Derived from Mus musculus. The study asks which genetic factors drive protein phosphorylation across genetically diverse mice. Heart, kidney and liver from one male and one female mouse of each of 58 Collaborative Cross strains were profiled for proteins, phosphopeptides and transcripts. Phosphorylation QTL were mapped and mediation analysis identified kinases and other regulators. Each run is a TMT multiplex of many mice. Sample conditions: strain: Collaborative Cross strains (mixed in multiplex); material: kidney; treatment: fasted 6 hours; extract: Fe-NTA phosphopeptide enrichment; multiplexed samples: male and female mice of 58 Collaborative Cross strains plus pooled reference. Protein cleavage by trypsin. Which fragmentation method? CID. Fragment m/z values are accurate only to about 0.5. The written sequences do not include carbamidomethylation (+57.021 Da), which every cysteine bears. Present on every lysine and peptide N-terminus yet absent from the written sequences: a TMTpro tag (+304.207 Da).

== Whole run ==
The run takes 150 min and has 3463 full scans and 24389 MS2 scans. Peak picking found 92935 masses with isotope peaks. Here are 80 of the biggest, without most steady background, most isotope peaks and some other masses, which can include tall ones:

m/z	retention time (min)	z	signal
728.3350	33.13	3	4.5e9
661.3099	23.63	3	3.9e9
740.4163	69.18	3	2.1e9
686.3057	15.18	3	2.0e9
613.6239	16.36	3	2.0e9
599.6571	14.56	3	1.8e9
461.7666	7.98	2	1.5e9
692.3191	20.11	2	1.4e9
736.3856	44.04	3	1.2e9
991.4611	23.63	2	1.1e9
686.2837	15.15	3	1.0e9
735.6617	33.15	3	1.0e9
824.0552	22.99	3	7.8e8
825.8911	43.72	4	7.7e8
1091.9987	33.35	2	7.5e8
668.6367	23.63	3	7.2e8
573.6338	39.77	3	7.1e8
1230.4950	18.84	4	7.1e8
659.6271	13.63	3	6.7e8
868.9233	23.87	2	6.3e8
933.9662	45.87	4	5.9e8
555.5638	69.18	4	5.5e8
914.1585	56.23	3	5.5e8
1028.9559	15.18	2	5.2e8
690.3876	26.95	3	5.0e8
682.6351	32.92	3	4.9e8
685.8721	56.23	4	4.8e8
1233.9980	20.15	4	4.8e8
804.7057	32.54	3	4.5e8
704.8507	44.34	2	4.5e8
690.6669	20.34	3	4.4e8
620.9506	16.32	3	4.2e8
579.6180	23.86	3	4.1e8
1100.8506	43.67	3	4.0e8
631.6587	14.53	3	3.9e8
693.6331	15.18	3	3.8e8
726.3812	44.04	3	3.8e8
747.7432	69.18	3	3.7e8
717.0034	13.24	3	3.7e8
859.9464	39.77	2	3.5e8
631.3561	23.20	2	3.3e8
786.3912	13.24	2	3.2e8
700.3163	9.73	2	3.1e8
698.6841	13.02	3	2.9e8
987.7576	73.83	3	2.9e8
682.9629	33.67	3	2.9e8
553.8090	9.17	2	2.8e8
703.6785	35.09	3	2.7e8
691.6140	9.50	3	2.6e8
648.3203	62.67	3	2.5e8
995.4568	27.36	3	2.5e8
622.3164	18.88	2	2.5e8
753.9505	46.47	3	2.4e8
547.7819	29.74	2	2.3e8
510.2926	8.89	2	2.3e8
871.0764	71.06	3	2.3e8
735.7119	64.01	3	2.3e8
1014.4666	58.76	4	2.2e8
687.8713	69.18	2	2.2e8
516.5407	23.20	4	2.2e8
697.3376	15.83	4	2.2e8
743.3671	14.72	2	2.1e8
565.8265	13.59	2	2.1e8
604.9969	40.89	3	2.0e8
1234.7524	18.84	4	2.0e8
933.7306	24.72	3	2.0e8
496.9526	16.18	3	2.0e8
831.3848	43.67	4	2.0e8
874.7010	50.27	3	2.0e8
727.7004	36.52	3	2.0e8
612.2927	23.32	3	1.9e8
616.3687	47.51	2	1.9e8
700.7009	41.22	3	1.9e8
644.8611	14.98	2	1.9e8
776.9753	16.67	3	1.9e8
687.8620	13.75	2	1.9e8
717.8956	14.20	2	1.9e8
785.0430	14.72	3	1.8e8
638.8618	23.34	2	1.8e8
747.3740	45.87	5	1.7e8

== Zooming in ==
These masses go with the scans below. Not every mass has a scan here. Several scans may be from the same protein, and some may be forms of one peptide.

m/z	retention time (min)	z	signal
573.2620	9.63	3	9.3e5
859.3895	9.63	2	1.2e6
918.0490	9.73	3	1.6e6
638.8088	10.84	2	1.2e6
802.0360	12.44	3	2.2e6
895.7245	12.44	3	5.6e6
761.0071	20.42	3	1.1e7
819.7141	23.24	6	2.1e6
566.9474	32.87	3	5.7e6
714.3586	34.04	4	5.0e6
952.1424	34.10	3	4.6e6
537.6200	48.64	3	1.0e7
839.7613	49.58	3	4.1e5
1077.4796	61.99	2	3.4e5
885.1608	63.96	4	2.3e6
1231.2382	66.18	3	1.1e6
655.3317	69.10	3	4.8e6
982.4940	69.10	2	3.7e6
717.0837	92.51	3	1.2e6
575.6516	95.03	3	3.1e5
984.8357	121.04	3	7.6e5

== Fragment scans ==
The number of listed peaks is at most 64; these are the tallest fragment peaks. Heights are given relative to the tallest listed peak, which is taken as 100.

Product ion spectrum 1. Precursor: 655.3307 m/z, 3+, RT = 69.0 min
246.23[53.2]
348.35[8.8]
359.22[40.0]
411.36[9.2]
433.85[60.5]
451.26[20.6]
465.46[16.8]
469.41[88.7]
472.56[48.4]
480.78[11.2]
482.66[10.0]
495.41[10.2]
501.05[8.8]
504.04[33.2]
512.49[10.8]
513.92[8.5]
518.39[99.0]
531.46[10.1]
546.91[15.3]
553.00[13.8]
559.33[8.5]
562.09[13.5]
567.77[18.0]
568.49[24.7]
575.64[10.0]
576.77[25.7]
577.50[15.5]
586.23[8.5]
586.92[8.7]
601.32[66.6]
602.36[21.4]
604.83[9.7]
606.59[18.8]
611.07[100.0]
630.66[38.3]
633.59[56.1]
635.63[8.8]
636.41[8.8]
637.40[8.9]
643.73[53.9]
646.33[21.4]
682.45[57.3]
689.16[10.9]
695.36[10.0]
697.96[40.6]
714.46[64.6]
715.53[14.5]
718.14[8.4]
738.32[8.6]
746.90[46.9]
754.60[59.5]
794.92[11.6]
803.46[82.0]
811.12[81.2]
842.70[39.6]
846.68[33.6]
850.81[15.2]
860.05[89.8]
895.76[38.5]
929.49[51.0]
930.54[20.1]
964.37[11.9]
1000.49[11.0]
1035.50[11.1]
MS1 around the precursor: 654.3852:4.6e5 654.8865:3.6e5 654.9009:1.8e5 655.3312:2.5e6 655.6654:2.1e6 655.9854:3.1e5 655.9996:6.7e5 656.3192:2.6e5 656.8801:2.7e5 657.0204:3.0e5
Annotation: 246.23: y2+, 359.22: y3+, 465.46: y8++, 469.41: b7-H3PO4++, 472.56: y4+, 501.05: y9++, 518.39: b7++, 553.00: b8-H2O++, 562.09: b8++, 576.77: b9-H3PO4++, 586.23: y11++, 601.32: y5+, 602.36: y5+ 13C, 633.59: b10-H3PO4++, 682.45: b10++, 695.36: b4-H3PO4+, 697.96: b11-H3PO4++, 714.46: y6+, 715.53: y6+ 13C, 746.90: b11++, 754.60: b12-H3PO4++, 803.46: b12++, 811.12: b13-H3PO4++, 842.70: y7+, 846.68: b14-H3PO4++, 860.05: b13++, 895.76: b14++, 929.49: y8+, 930.54: y8+ 13C, 964.37: b6+, 1000.49: y9+, 1035.50: b7+
Interpretation: SYS(ph)AGNASQLELLAR [85%]; S(ph)YSAGNASQLELLAR [15%]
Same sequence; the site is what is uncertain.

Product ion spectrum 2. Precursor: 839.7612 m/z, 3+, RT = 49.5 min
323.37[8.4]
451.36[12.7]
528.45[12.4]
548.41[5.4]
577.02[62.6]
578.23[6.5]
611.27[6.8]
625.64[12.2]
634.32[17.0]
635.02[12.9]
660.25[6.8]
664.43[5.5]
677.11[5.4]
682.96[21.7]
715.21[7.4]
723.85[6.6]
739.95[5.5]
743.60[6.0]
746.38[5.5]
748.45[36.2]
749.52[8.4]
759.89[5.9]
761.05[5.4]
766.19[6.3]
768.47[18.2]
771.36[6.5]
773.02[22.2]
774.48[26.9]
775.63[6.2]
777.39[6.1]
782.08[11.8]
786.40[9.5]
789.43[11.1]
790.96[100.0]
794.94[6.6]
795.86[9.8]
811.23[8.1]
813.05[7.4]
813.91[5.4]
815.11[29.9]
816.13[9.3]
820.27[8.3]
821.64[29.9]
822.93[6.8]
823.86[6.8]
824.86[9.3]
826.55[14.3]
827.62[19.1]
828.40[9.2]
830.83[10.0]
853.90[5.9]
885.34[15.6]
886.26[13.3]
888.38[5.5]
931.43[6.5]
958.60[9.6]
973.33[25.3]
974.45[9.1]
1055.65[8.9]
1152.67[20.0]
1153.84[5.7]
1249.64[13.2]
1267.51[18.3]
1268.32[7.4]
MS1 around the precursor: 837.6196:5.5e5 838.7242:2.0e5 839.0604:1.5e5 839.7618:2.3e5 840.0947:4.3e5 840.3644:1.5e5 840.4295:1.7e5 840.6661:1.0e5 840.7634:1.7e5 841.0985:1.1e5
Annotation: 451.36: y1+, 528.45: y7++, 577.02: y8++, 611.27: y9-H3PO4++, 634.32: b8-H3PO4++ or y3-NH3+, 660.25: y9++, 682.96: b9-H3PO4++, 748.45: y4+, 749.52: y4+ 13C, 771.36: b10-H2O++, 773.02: y11++, 826.55: b4-H2O+, 885.34: b12++ or b13-H3PO4++, 958.60: y6+, 973.33: b5+, 974.45: b5+ 13C, 1055.65: y7+, 1152.67: y8+, 1153.84: y8+ 13C, 1267.51: b8-H3PO4+, 1268.32: b8-H3PO4+ 13C
Interpretation: CLHEEPQS(ph)PPPLPAEK [99%]

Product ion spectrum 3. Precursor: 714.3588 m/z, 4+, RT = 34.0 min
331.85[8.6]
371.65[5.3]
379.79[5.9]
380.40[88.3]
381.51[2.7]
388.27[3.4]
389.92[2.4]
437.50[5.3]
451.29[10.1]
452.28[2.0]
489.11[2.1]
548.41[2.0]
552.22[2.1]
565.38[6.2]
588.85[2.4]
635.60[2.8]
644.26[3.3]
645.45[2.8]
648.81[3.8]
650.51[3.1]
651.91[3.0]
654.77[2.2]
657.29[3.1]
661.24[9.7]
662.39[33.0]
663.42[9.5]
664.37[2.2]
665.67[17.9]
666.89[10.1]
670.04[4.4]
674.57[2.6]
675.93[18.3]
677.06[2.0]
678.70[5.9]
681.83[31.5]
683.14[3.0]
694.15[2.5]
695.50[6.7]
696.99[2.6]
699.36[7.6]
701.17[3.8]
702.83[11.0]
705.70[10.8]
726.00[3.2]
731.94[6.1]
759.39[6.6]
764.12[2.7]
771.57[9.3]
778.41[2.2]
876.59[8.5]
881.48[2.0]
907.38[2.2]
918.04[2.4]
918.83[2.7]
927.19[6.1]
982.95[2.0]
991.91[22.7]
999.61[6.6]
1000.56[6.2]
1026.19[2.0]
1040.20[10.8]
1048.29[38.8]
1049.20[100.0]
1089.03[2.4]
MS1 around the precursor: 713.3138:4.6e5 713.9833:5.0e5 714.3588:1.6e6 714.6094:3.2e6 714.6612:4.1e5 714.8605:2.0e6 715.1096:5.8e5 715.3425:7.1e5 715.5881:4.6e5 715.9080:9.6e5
Annotation: 331.85: y3++, 380.40: y4++, 451.29: y1+, 452.28: y1+ 13C, 565.38: y2+, 662.39: y3+, 759.39: y4+, 771.57: b10++, 778.41: b4+, 876.59: b12++, 907.38: b5+, 991.91: b14++, 999.61: b15-H3PO4++, 1048.29: b16-H3PO4++ or b15++
Interpretation: QEESES(ph)PVDRPLTENPPNK [98%]

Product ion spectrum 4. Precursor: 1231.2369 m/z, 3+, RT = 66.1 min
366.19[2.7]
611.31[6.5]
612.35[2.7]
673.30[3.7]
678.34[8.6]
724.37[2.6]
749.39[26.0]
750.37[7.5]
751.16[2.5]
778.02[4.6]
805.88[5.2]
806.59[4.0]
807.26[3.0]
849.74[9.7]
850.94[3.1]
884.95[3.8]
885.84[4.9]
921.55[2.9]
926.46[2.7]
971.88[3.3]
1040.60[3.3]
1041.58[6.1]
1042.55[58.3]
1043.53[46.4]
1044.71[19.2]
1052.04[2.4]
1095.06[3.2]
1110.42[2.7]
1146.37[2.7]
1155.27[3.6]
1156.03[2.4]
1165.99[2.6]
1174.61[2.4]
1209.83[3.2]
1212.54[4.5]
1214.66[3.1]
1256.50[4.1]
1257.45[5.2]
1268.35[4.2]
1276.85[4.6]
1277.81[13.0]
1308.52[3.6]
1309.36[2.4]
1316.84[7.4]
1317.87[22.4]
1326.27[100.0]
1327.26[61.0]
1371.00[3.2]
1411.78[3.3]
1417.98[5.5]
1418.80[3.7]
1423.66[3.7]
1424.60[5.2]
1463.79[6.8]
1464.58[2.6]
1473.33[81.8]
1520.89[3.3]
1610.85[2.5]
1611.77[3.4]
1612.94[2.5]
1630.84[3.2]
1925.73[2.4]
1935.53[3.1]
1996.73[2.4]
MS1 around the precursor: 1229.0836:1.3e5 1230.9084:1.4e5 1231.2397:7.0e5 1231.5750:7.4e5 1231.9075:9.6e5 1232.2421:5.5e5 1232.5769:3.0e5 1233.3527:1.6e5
Annotation: 611.31: y2+, 612.35: y2+ 13C, 678.34: b3+, 724.37: y3+, 749.39: b4+, 750.37: b4+ 13C, 805.88: y12++, 849.74: y13++, 884.95: y14++, 926.46: y5+, 1040.60: y6+, 1041.58: b17++, 1042.55: b7+, 1043.53: b7+ 13C, 1256.50: y8+, 1277.81: b23-H3PO4++, 1317.87: b23-H2O++, 1424.60: b11+, 1610.85: y12+
Interpretation: EEDAPPVPSPTS(ph)CTAASGPSLTDNSDICK [40%]; EEDAPPVPS(ph)PTSCTAASGPSLTDNSDICK [35%]; EEDAPPVPSPTSCT(ph)AASGPSLTDNSDICK [10%]; EEDAPPVPSPT(ph)SCTAASGPSLTDNSDICK [5%]
Same sequence; the site is what is uncertain.

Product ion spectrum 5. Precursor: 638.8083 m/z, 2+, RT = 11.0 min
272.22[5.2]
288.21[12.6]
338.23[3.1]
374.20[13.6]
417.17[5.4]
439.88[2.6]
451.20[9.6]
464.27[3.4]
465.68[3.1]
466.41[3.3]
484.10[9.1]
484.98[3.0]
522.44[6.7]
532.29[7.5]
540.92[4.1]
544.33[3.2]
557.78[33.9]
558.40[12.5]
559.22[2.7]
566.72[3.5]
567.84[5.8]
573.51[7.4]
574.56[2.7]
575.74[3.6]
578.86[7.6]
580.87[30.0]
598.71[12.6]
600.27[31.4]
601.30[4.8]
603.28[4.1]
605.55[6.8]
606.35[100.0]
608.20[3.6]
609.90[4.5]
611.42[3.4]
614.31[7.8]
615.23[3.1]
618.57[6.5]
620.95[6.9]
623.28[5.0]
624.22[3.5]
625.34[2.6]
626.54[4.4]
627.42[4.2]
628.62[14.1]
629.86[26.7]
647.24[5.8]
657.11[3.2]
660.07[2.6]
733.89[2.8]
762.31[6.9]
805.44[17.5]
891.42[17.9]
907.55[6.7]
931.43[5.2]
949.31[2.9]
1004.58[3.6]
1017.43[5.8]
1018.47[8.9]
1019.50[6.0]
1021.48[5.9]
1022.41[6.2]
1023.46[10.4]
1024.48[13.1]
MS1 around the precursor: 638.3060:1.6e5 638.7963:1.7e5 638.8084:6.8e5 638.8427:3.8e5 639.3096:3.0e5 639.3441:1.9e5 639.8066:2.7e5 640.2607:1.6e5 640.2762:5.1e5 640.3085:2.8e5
Annotation: 288.21: y2+, 417.17: y3+, 532.29: b3-H3PO4+, 629.86: precursor-H2O++, 647.24: y5+, 762.31: b5-H3PO4+, 805.44: y7+, 891.42: b6-H3PO4+, 1004.58: b7-H3PO4+
Interpretation: S(ph)ASTEELR [85%]; SAS(ph)TEELR [5%]
Same sequence; the site is what is uncertain.

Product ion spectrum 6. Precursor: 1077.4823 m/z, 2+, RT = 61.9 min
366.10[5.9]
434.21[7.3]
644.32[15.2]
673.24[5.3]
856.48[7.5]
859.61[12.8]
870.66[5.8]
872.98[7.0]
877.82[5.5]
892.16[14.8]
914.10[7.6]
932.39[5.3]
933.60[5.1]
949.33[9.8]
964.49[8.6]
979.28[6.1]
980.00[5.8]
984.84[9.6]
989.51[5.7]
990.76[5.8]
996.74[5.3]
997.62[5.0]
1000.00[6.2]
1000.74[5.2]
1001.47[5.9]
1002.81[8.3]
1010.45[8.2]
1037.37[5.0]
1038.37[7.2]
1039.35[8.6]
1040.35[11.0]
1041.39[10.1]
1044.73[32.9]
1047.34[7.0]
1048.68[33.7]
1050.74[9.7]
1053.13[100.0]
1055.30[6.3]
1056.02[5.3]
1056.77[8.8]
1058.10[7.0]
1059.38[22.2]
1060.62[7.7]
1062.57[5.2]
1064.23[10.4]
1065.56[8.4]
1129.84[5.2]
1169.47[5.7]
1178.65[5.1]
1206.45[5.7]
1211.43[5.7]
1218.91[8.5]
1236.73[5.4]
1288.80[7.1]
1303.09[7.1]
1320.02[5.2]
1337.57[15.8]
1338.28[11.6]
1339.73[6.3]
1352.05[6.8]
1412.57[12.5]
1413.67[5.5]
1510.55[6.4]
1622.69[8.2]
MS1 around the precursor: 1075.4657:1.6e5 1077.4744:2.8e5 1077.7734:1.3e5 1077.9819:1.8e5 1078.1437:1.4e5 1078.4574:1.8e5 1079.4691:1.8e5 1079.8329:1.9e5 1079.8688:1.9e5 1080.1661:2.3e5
Annotation: 434.21: b1+, 644.32: b3+, 1040.35: y9+, 1169.47: y10+, 1339.73: b9-NH3+, 1412.57: y13-H3PO4+, 1510.55: y13+, 1622.69: y15-H3PO4+
Interpretation: EPLPPFENQDMHSAS(ph)A [70%]; EPLPPFENQDMHS(ph)ASA [15%]
Same sequence; the site is what is uncertain.

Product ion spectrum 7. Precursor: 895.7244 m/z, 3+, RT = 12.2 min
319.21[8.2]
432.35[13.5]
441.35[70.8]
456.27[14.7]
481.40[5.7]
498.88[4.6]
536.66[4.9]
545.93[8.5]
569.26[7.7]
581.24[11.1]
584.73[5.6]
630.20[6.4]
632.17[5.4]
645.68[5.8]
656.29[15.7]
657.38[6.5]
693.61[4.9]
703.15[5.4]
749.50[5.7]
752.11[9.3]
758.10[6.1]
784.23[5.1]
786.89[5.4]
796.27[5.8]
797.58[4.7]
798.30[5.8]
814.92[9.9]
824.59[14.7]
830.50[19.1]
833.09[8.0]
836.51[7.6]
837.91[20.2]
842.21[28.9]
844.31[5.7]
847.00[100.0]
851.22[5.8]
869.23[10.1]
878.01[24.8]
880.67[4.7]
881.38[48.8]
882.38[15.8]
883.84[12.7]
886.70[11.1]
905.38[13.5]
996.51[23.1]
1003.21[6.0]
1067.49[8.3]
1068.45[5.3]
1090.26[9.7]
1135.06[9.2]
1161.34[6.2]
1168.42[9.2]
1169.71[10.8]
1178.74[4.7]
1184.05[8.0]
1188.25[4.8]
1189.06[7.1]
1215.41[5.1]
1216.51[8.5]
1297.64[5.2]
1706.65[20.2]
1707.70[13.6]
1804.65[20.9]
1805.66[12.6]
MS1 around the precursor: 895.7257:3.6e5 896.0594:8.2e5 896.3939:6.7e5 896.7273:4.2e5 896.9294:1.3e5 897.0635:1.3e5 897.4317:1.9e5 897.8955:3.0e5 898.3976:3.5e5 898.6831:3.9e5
Annotation: 319.21: y3+, 441.35: y8++, 456.27: y4+, 498.88: y9++, 545.93: b8-H3PO4++, 569.26: y5+, 581.24: b9-H3PO4++, 584.73: y11++, 630.20: b9++, 656.29: y6+, 657.38: y6+ 13C, 749.50: y14++, 796.27: b13-H3PO4++, 836.51: b13-H2O++, 842.21: y16++, 881.38: y8+, 882.38: y8+ 13C, 905.38: b6-H3PO4+, 996.51: y9+, 1003.21: b6+, 1067.49: y10+, 1068.45: y10+ 13C, 1135.06: b19-H3PO4++, 1161.34: b9-H3PO4+, 1168.42: y11+, 1178.74: b20-H3PO4++, 1184.05: b19++, 1297.64: y12+, 1706.65: b14-H3PO4+, 1707.70: b14-H3PO4+ 13C, 1804.65: b14+, 1805.66: b14+ 13C
Interpretation: AES(ph)ESDGQAEETADPQSLHSGR [60%]; AESES(ph)DGQAEETADPQSLHSGR [40%]
Same sequence; the site is what is uncertain.

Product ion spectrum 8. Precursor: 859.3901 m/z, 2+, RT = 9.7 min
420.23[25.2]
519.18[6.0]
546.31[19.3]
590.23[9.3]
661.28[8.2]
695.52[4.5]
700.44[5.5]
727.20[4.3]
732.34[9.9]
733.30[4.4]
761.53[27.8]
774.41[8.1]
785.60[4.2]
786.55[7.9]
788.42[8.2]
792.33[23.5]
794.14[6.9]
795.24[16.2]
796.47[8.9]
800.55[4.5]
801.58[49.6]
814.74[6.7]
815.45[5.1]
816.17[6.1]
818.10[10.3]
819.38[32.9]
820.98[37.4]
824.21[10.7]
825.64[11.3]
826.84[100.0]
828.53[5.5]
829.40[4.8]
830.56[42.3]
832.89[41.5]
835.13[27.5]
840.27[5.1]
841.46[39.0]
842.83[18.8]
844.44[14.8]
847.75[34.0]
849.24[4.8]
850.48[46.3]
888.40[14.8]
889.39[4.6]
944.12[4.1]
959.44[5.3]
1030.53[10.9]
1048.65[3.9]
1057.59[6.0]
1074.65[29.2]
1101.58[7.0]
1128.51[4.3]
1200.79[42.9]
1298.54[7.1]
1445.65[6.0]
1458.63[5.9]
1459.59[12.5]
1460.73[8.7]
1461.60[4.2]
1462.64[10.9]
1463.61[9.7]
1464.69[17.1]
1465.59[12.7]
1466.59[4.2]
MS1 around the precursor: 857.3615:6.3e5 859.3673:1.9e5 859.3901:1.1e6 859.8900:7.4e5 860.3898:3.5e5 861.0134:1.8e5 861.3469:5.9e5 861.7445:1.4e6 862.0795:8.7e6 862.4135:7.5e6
Annotation: 420.23: b1+, 519.18: y4+, 546.31: b3-H3PO4+, 590.23: y5+, 661.28: y6+, 732.34: b5-H3PO4+, 733.30: b5-H3PO4+ 13C, 774.41: y7+, 830.56: b5+, 850.48: precursor-H2O++, 888.40: y8+, 889.39: y8+ 13C, 959.44: b7-H3PO4+, 1030.53: b8-H3PO4+, 1074.65: y10+, 1101.58: b9-H3PO4+, 1128.51: b8+, 1200.79: y12-H3PO4+, 1298.54: y12+, 1445.65: b12-H3PO4+
Interpretation: DGS(ph)GENLAASQER [99%]

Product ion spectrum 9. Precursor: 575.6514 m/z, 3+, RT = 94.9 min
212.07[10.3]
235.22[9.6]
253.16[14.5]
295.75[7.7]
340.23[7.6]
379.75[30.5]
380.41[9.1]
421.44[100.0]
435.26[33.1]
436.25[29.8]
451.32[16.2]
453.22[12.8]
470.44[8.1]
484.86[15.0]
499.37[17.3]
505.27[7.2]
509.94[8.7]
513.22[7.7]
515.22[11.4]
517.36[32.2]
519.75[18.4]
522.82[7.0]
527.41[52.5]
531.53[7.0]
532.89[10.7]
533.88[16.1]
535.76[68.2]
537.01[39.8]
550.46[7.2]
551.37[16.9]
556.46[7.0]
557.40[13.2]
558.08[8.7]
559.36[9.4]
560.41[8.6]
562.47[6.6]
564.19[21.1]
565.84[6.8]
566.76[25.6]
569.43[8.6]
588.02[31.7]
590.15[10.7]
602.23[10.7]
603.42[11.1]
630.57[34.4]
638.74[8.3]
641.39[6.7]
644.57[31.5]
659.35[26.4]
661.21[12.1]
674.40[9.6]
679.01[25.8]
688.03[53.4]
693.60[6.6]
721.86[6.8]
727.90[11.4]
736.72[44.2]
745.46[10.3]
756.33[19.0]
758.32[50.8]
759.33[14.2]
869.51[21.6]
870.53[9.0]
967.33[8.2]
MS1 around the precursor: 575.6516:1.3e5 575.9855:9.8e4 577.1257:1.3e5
Annotation: 253.16: y2+, 295.75: y5++, 340.23: y3+, 379.75: y7++, 435.26: b6-H3PO4++ or y4-H2O+, 453.22: y4+, 499.37: b2-H2O+ or y10-H3PO4++, 517.36: b2+, 519.75: y9++ or b8-H3PO4++, 532.89: b7++, 559.36: b8-H2O++, 588.02: b9-H3PO4++, 590.15: y5+, 630.57: b3+, 644.57: b10-H3PO4++, 661.21: y6+, 688.03: b11-H3PO4++, 693.60: b10++, 727.90: b11-H2O++, 736.72: b12-H3PO4++ or b11++, 758.32: y7+, 759.33: y7+ 13C, 869.51: b6-H3PO4+, 870.53: b6-H3PO4+ 13C
Interpretation: LVIGS(ph)LPAHLSPH [99%]

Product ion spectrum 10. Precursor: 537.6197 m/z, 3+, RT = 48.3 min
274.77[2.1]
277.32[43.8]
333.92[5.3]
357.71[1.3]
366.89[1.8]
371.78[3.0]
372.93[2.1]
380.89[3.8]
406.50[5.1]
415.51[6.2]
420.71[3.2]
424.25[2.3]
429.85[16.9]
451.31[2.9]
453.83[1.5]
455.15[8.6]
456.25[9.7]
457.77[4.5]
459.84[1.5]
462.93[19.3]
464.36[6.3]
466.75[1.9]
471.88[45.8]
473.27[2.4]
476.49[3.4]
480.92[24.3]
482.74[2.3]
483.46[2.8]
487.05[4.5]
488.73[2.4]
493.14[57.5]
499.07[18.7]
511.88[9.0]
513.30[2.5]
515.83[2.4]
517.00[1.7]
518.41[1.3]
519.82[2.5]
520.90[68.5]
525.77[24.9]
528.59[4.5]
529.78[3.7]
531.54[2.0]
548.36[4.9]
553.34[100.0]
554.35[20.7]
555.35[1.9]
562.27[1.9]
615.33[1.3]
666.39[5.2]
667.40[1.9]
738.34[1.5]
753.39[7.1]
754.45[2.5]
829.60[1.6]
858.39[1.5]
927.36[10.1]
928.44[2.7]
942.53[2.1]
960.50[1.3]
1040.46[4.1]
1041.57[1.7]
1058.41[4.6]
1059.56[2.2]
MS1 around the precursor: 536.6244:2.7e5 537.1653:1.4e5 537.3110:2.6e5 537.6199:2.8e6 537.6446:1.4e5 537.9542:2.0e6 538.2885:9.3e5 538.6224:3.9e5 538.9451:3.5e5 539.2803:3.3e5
Annotation: 277.32: y5++, 333.92: y6++, 424.25: b6-H3PO4++, 429.85: b5++, 456.25: y4+, 473.27: b6++, 476.49: y9++, 480.92: b7-H3PO4++, 493.14: b2+, 520.90: b7-H2O++, 553.34: y5+, 554.35: y5+ 13C, 562.27: b3-H3PO4+, 666.39: y6+, 667.40: y6+ 13C, 753.39: y7+, 754.45: y7+ 13C, 858.39: b5+, 927.36: b6-H2O+, 928.44: b6-H2O+ 13C, 960.50: b7-H3PO4+, 1040.46: b7-H2O+, 1041.57: b7-H2O+ 13C, 1058.41: b7+, 1059.56: b7+ 13C
Interpretation: TSS(ph)PTSLPPLAR [70%]; TS(ph)SPTSLPPLAR [25%]
Same sequence; the site is what is uncertain.

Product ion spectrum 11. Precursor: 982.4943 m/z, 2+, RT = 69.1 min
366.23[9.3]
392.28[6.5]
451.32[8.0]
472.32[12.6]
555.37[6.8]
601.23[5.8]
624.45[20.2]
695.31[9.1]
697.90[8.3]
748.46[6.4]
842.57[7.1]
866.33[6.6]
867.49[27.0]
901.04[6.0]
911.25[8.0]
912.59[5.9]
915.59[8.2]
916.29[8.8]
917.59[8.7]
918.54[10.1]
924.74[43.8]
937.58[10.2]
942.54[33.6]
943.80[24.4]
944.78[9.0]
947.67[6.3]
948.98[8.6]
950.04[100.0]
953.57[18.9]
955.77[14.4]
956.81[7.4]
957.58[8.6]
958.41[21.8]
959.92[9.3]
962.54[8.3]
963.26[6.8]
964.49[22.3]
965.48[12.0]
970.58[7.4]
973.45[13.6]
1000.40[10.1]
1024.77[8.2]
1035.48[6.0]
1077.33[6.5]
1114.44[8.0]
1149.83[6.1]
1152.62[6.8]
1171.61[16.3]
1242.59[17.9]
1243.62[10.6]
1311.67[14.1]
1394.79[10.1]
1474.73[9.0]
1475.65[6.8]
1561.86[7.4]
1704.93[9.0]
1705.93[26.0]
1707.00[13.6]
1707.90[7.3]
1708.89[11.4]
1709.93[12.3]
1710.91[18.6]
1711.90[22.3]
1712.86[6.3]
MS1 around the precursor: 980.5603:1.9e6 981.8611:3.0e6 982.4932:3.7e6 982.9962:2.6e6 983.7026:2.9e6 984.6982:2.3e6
The same neutral mass as scan 1, at another charge and at about the same time. Shared peaks include that scan's b6+, b7+, y4+, y5+, y7+ and y9+.
Annotation: 392.28: b1+, 472.32: y4+, 555.37: b2+, 601.23: y5+, 624.45: b3-H3PO4+, 695.31: b4-H3PO4+, 842.57: y7+, 866.33: b6-H3PO4+, 912.59: y8-NH3+, 937.58: b7-H3PO4+, 964.49: b6+, 965.48: b6+ 13C, 973.45: precursor-H2O++, 1000.40: y9+, 1035.48: b7+, 1114.44: y10+, 1152.62: b9-H3PO4+, 1171.61: y11+, 1242.59: y12+, 1243.62: y12+ 13C, 1311.67: y13-H3PO4+, 1394.79: b11-H3PO4+, 1474.73: y14-H3PO4+ or b11-H2O+
Interpretation: SYS(ph)AGNASQLELLAR [98%]

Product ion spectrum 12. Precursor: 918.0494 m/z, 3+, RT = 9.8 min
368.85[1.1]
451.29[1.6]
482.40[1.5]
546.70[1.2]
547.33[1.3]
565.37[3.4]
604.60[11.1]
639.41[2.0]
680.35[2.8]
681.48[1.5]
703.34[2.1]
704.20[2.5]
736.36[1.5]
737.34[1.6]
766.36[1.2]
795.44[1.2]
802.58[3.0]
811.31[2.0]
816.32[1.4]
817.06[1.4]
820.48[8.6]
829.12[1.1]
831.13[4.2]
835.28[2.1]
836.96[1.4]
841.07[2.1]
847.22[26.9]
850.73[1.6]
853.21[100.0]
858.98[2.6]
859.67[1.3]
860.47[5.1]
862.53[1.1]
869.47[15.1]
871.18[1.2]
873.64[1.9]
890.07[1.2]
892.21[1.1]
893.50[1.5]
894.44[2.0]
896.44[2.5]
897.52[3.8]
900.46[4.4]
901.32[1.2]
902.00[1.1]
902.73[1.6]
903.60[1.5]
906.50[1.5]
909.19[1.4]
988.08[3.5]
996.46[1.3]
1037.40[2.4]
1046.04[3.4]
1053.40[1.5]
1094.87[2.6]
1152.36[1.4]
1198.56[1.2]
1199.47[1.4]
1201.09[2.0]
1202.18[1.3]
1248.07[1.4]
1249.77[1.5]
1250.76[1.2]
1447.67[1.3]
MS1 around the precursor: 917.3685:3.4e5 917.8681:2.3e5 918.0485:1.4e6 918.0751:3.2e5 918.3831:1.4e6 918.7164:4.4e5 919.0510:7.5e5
Annotation: 565.37: y2+, 604.60: b7++, 680.35: y3+, 681.48: y3+ 13C, 703.34: b9-H3PO4++, 831.13: y11++, 835.28: b4+, 896.44: y5+, 988.08: b14-H3PO4++, 1094.87: b15++
Interpretation: RCDVQEDS(ph)EGS(ph)ETDDNK [80%]; RCDVQEDS(ph)EGSET(ph)DDNK [10%]; something else [10%]
Same sequence; the site is what is uncertain.

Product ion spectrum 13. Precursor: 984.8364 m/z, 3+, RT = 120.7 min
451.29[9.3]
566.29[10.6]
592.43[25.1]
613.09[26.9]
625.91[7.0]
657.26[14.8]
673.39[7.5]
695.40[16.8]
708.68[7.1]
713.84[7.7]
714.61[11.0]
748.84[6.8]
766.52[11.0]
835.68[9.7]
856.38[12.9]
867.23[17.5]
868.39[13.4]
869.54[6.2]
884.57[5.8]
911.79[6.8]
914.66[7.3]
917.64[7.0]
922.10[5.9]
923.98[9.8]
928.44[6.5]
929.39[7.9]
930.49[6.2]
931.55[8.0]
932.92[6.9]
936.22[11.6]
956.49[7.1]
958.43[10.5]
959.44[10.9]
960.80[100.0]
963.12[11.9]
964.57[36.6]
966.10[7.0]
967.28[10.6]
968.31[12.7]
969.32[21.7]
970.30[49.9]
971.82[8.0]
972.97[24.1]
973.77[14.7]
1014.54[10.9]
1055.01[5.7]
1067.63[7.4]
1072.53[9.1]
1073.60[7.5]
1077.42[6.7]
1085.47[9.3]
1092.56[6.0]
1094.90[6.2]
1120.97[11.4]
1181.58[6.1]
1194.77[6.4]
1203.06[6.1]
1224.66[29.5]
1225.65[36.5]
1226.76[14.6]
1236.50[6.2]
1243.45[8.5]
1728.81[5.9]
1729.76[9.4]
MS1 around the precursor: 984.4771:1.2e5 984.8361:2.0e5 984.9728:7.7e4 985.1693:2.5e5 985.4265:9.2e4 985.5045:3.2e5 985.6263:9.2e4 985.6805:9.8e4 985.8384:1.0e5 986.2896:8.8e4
Annotation: 451.29: y1+, 566.29: y2+, 592.43: b3+, 613.09: y8++, 657.26: b10++, 695.40: y3+, 713.84: b11++, 766.52: y4+, 856.38: b5+, 960.80: b16-H2O++, 970.30: b16++, 1014.54: y6+, 1203.06: b21-H3PO4++, 1224.66: y8+, 1728.81: b14+
Interpretation: SSLPS(ph)PMSAALSSQPLFTAEDK [75%]; SS(ph)LPSPMSAALSSQPLFTAEDK [5%]; something else [20%]
Same sequence; the site is what is uncertain.

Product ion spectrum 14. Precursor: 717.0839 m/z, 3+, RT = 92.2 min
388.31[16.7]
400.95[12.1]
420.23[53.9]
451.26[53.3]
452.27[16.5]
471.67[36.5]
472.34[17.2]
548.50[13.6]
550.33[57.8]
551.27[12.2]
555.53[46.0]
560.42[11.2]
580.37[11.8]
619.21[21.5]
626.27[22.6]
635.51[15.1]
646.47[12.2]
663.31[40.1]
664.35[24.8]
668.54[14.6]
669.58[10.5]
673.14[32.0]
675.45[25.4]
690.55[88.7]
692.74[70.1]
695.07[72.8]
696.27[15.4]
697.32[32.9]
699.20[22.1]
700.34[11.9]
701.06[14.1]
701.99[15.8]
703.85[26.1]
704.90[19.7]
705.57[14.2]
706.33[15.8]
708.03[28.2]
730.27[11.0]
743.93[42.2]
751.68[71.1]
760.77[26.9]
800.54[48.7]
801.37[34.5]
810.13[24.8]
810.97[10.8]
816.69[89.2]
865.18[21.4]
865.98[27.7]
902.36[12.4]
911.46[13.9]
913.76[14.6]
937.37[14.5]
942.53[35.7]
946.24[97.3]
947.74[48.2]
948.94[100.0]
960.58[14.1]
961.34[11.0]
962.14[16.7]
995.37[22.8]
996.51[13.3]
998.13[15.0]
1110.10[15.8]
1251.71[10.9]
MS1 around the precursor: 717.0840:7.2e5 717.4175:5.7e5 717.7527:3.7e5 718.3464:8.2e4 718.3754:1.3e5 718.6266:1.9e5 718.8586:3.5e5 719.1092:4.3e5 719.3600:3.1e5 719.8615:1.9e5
Annotation: 400.95: y4++, 420.23: b1+, 451.26: y1+, 452.27: y1+ 13C, 471.67: b6-H3PO4++, 550.33: y2+, 551.27: y2+ 13C, 555.53: y7++, 560.42: b7-H2O++, 626.27: b9-H3PO4++, 646.47: y9-H2O++ or y3-NH3+, 663.31: y3+, 675.45: b9++, 695.07: b10-H3PO4++ or y10-H2O++, 703.85: y10++, 743.93: b10++, 751.68: b11-H3PO4++, 800.54: y4+, 816.69: y12-H3PO4++, 865.98: y12++, 942.53: b6-H3PO4+, 1251.71: b9-H3PO4+
Interpretation: DS(ph)RPLSPVLHLVK [80%]; DSRPLS(ph)PVLHLVK [20%]
Same sequence; the site is what is uncertain.

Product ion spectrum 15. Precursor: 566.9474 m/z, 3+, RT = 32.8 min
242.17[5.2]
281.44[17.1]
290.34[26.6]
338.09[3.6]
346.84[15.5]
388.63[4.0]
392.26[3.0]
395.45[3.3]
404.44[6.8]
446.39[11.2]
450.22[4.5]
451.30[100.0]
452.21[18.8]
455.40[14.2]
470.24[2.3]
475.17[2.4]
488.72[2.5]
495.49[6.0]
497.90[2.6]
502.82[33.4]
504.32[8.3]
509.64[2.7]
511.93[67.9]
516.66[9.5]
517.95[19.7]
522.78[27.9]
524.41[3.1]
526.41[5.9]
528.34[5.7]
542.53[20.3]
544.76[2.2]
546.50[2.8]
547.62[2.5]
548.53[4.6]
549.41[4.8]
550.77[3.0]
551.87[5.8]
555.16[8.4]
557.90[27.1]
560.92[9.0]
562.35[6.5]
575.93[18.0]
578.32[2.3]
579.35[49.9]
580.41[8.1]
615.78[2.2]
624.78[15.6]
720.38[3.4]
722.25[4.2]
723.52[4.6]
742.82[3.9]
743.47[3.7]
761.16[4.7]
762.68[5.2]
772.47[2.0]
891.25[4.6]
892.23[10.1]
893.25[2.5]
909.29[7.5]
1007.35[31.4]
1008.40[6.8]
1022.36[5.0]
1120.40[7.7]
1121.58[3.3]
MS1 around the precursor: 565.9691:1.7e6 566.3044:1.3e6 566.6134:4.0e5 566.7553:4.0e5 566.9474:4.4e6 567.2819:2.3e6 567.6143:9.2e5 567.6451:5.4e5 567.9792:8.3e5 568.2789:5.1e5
Annotation: 290.34: y2++, 346.84: y3++, 392.26: b1+, 404.44: y4++, 451.30: y1+, 452.21: y1+ 13C, 455.40: b6-H3PO4++, 504.32: b6++, 511.93: b7-H3PO4++, 575.93: b8-H3PO4++, 579.35: y2+, 580.41: y2+ 13C, 624.78: b8++, 892.23: b5+, 893.25: b5+ 13C, 909.29: b6-H3PO4+, 1007.35: b6+, 1008.40: b6+ 13C, 1022.36: b7-H3PO4+, 1120.40: b7+, 1121.58: b7+ 13C
Interpretation: SS(ph)SDMDLQK [70%]; SSS(ph)DMDLQK [25%]; S(ph)SSDMDLQK [5%]
Same sequence; the site is what is uncertain.

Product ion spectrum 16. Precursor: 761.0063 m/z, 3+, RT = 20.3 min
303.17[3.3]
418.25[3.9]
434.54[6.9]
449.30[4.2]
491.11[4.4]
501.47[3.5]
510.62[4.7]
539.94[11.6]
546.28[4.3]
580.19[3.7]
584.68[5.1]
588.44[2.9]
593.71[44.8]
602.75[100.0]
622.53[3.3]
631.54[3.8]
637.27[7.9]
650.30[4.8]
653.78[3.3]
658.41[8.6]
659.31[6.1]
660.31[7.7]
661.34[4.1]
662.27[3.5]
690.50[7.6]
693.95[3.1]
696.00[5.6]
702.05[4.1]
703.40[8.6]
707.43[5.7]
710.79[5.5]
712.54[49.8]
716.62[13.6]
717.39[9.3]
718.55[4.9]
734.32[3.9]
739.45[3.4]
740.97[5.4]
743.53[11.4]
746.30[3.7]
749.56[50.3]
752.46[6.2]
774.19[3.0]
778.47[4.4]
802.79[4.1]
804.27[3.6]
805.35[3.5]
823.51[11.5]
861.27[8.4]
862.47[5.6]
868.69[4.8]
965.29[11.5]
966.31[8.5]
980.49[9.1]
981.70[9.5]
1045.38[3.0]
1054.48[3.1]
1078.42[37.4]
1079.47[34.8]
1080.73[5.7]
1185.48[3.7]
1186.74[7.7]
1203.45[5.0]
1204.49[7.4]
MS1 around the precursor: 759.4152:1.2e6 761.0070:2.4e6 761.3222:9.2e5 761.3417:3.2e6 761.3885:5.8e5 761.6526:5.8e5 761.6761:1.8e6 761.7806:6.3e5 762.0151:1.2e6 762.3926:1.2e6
Annotation: 303.17: y3+, 418.25: y4+, 539.94: b7++, 546.28: y6+, 602.75: y15++, 660.31: y8+, 661.34: y8+ 13C, 690.50: b12-H3PO4++, 710.79: b11++, 716.62: y17++, 739.45: b12++, 752.46: b5-H3PO4+, 804.27: y10+, 861.27: y11+, 862.47: y11+ 13C, 965.29: b6+, 966.31: b6+ 13C, 980.49: b7-H3PO4+, 1078.42: b7+, 1203.45: y15+
Interpretation: AYS(ph)GSDLPSGTGSGGGGADGAR [55%]; AYSGS(ph)DLPSGTGSGGGGADGAR [40%]
Same sequence; the site is what is uncertain.

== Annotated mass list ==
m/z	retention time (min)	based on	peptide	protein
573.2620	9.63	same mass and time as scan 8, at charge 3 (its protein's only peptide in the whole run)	DGS(ph)GENLAASQER	Bltp3a (rests on one peptide)
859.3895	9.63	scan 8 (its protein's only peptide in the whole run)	DGS(ph)GENLAASQER	Bltp3a (rests on one peptide)
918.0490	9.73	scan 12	RCDVQEDS(ph)EGS(ph)ETDDNK (site uncertain)	Baz1b
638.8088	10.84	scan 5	S(ph)ASTEELR (site uncertain)	Kank1
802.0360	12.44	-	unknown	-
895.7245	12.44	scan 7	AES(ph)ESDGQAEETADPQSLHSGR (site uncertain)	Eif4g3
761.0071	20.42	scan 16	AYS(ph)GSDLPSGTGSGGGGADGAR (site uncertain)	Znrf2
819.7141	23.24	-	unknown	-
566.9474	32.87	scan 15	SS(ph)SDMDLQK (site uncertain)	Sh3d19
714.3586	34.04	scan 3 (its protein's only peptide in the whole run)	QEESES(ph)PVDRPLTENPPNK	Srpk1 (rests on one peptide)
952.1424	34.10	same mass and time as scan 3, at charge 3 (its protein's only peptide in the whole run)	QEESES(ph)PVDRPLTENPPNK	Srpk1 (rests on one peptide)
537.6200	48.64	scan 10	TSS(ph)PTSLPPLAR (site uncertain)	Eif4g3
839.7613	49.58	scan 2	CLHEEPQS(ph)PPPLPAEK	Sh3d19
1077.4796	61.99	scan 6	EPLPPFENQDMHSAS(ph)A (site uncertain)	Lpin1
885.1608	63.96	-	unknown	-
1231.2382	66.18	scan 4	EEDAPPVPSPTS(ph)CTAASGPSLTDNSDICK (site uncertain)	Eif4g3
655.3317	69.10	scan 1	SYS(ph)AGNASQLELLAR (site uncertain)	Kank1
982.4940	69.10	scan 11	SYS(ph)AGNASQLELLAR	Kank1
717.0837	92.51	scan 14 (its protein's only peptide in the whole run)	DS(ph)RPLSPVLHLVK (site uncertain)	Sec24b (rests on one peptide)
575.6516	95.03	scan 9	LVIGS(ph)LPAHLSPH	Znrf2
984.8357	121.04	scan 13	SSLPS(ph)PMSAALSSQPLFTAEDK (uncertain)	Eif4g3, if the peptide is right

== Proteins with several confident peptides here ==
- Scans 1, 5 and 11: 2 peptides of KN motif and ankyrin repeat domains 1 (Kank1, E9Q238). These scans cover residues 323-337 and 885-892 of its 1360 residues.
- Scans 2 and 15: 2 peptides of SH3 domain-containing protein 19 (Sh3d19, Q91X43). These scans cover residues 267-282 and 366-374 of its 789 residues.
- Scans 4, 7 and 10: 3 peptides of Eukaryotic translation initiation factor 4 gamma 3 (Eif4g3, Q80XI3). These scans cover residues 265-276, 306-334 and 468-489 of its 1579 residues. Scan 13 may belong here too.
- Scans 9 and 16: 2 peptides of E3 ubiquitin-protein ligase ZNRF2 (Znrf2, Q71FD5). These scans cover residues 16-37 and 137-149 of its 238 residues.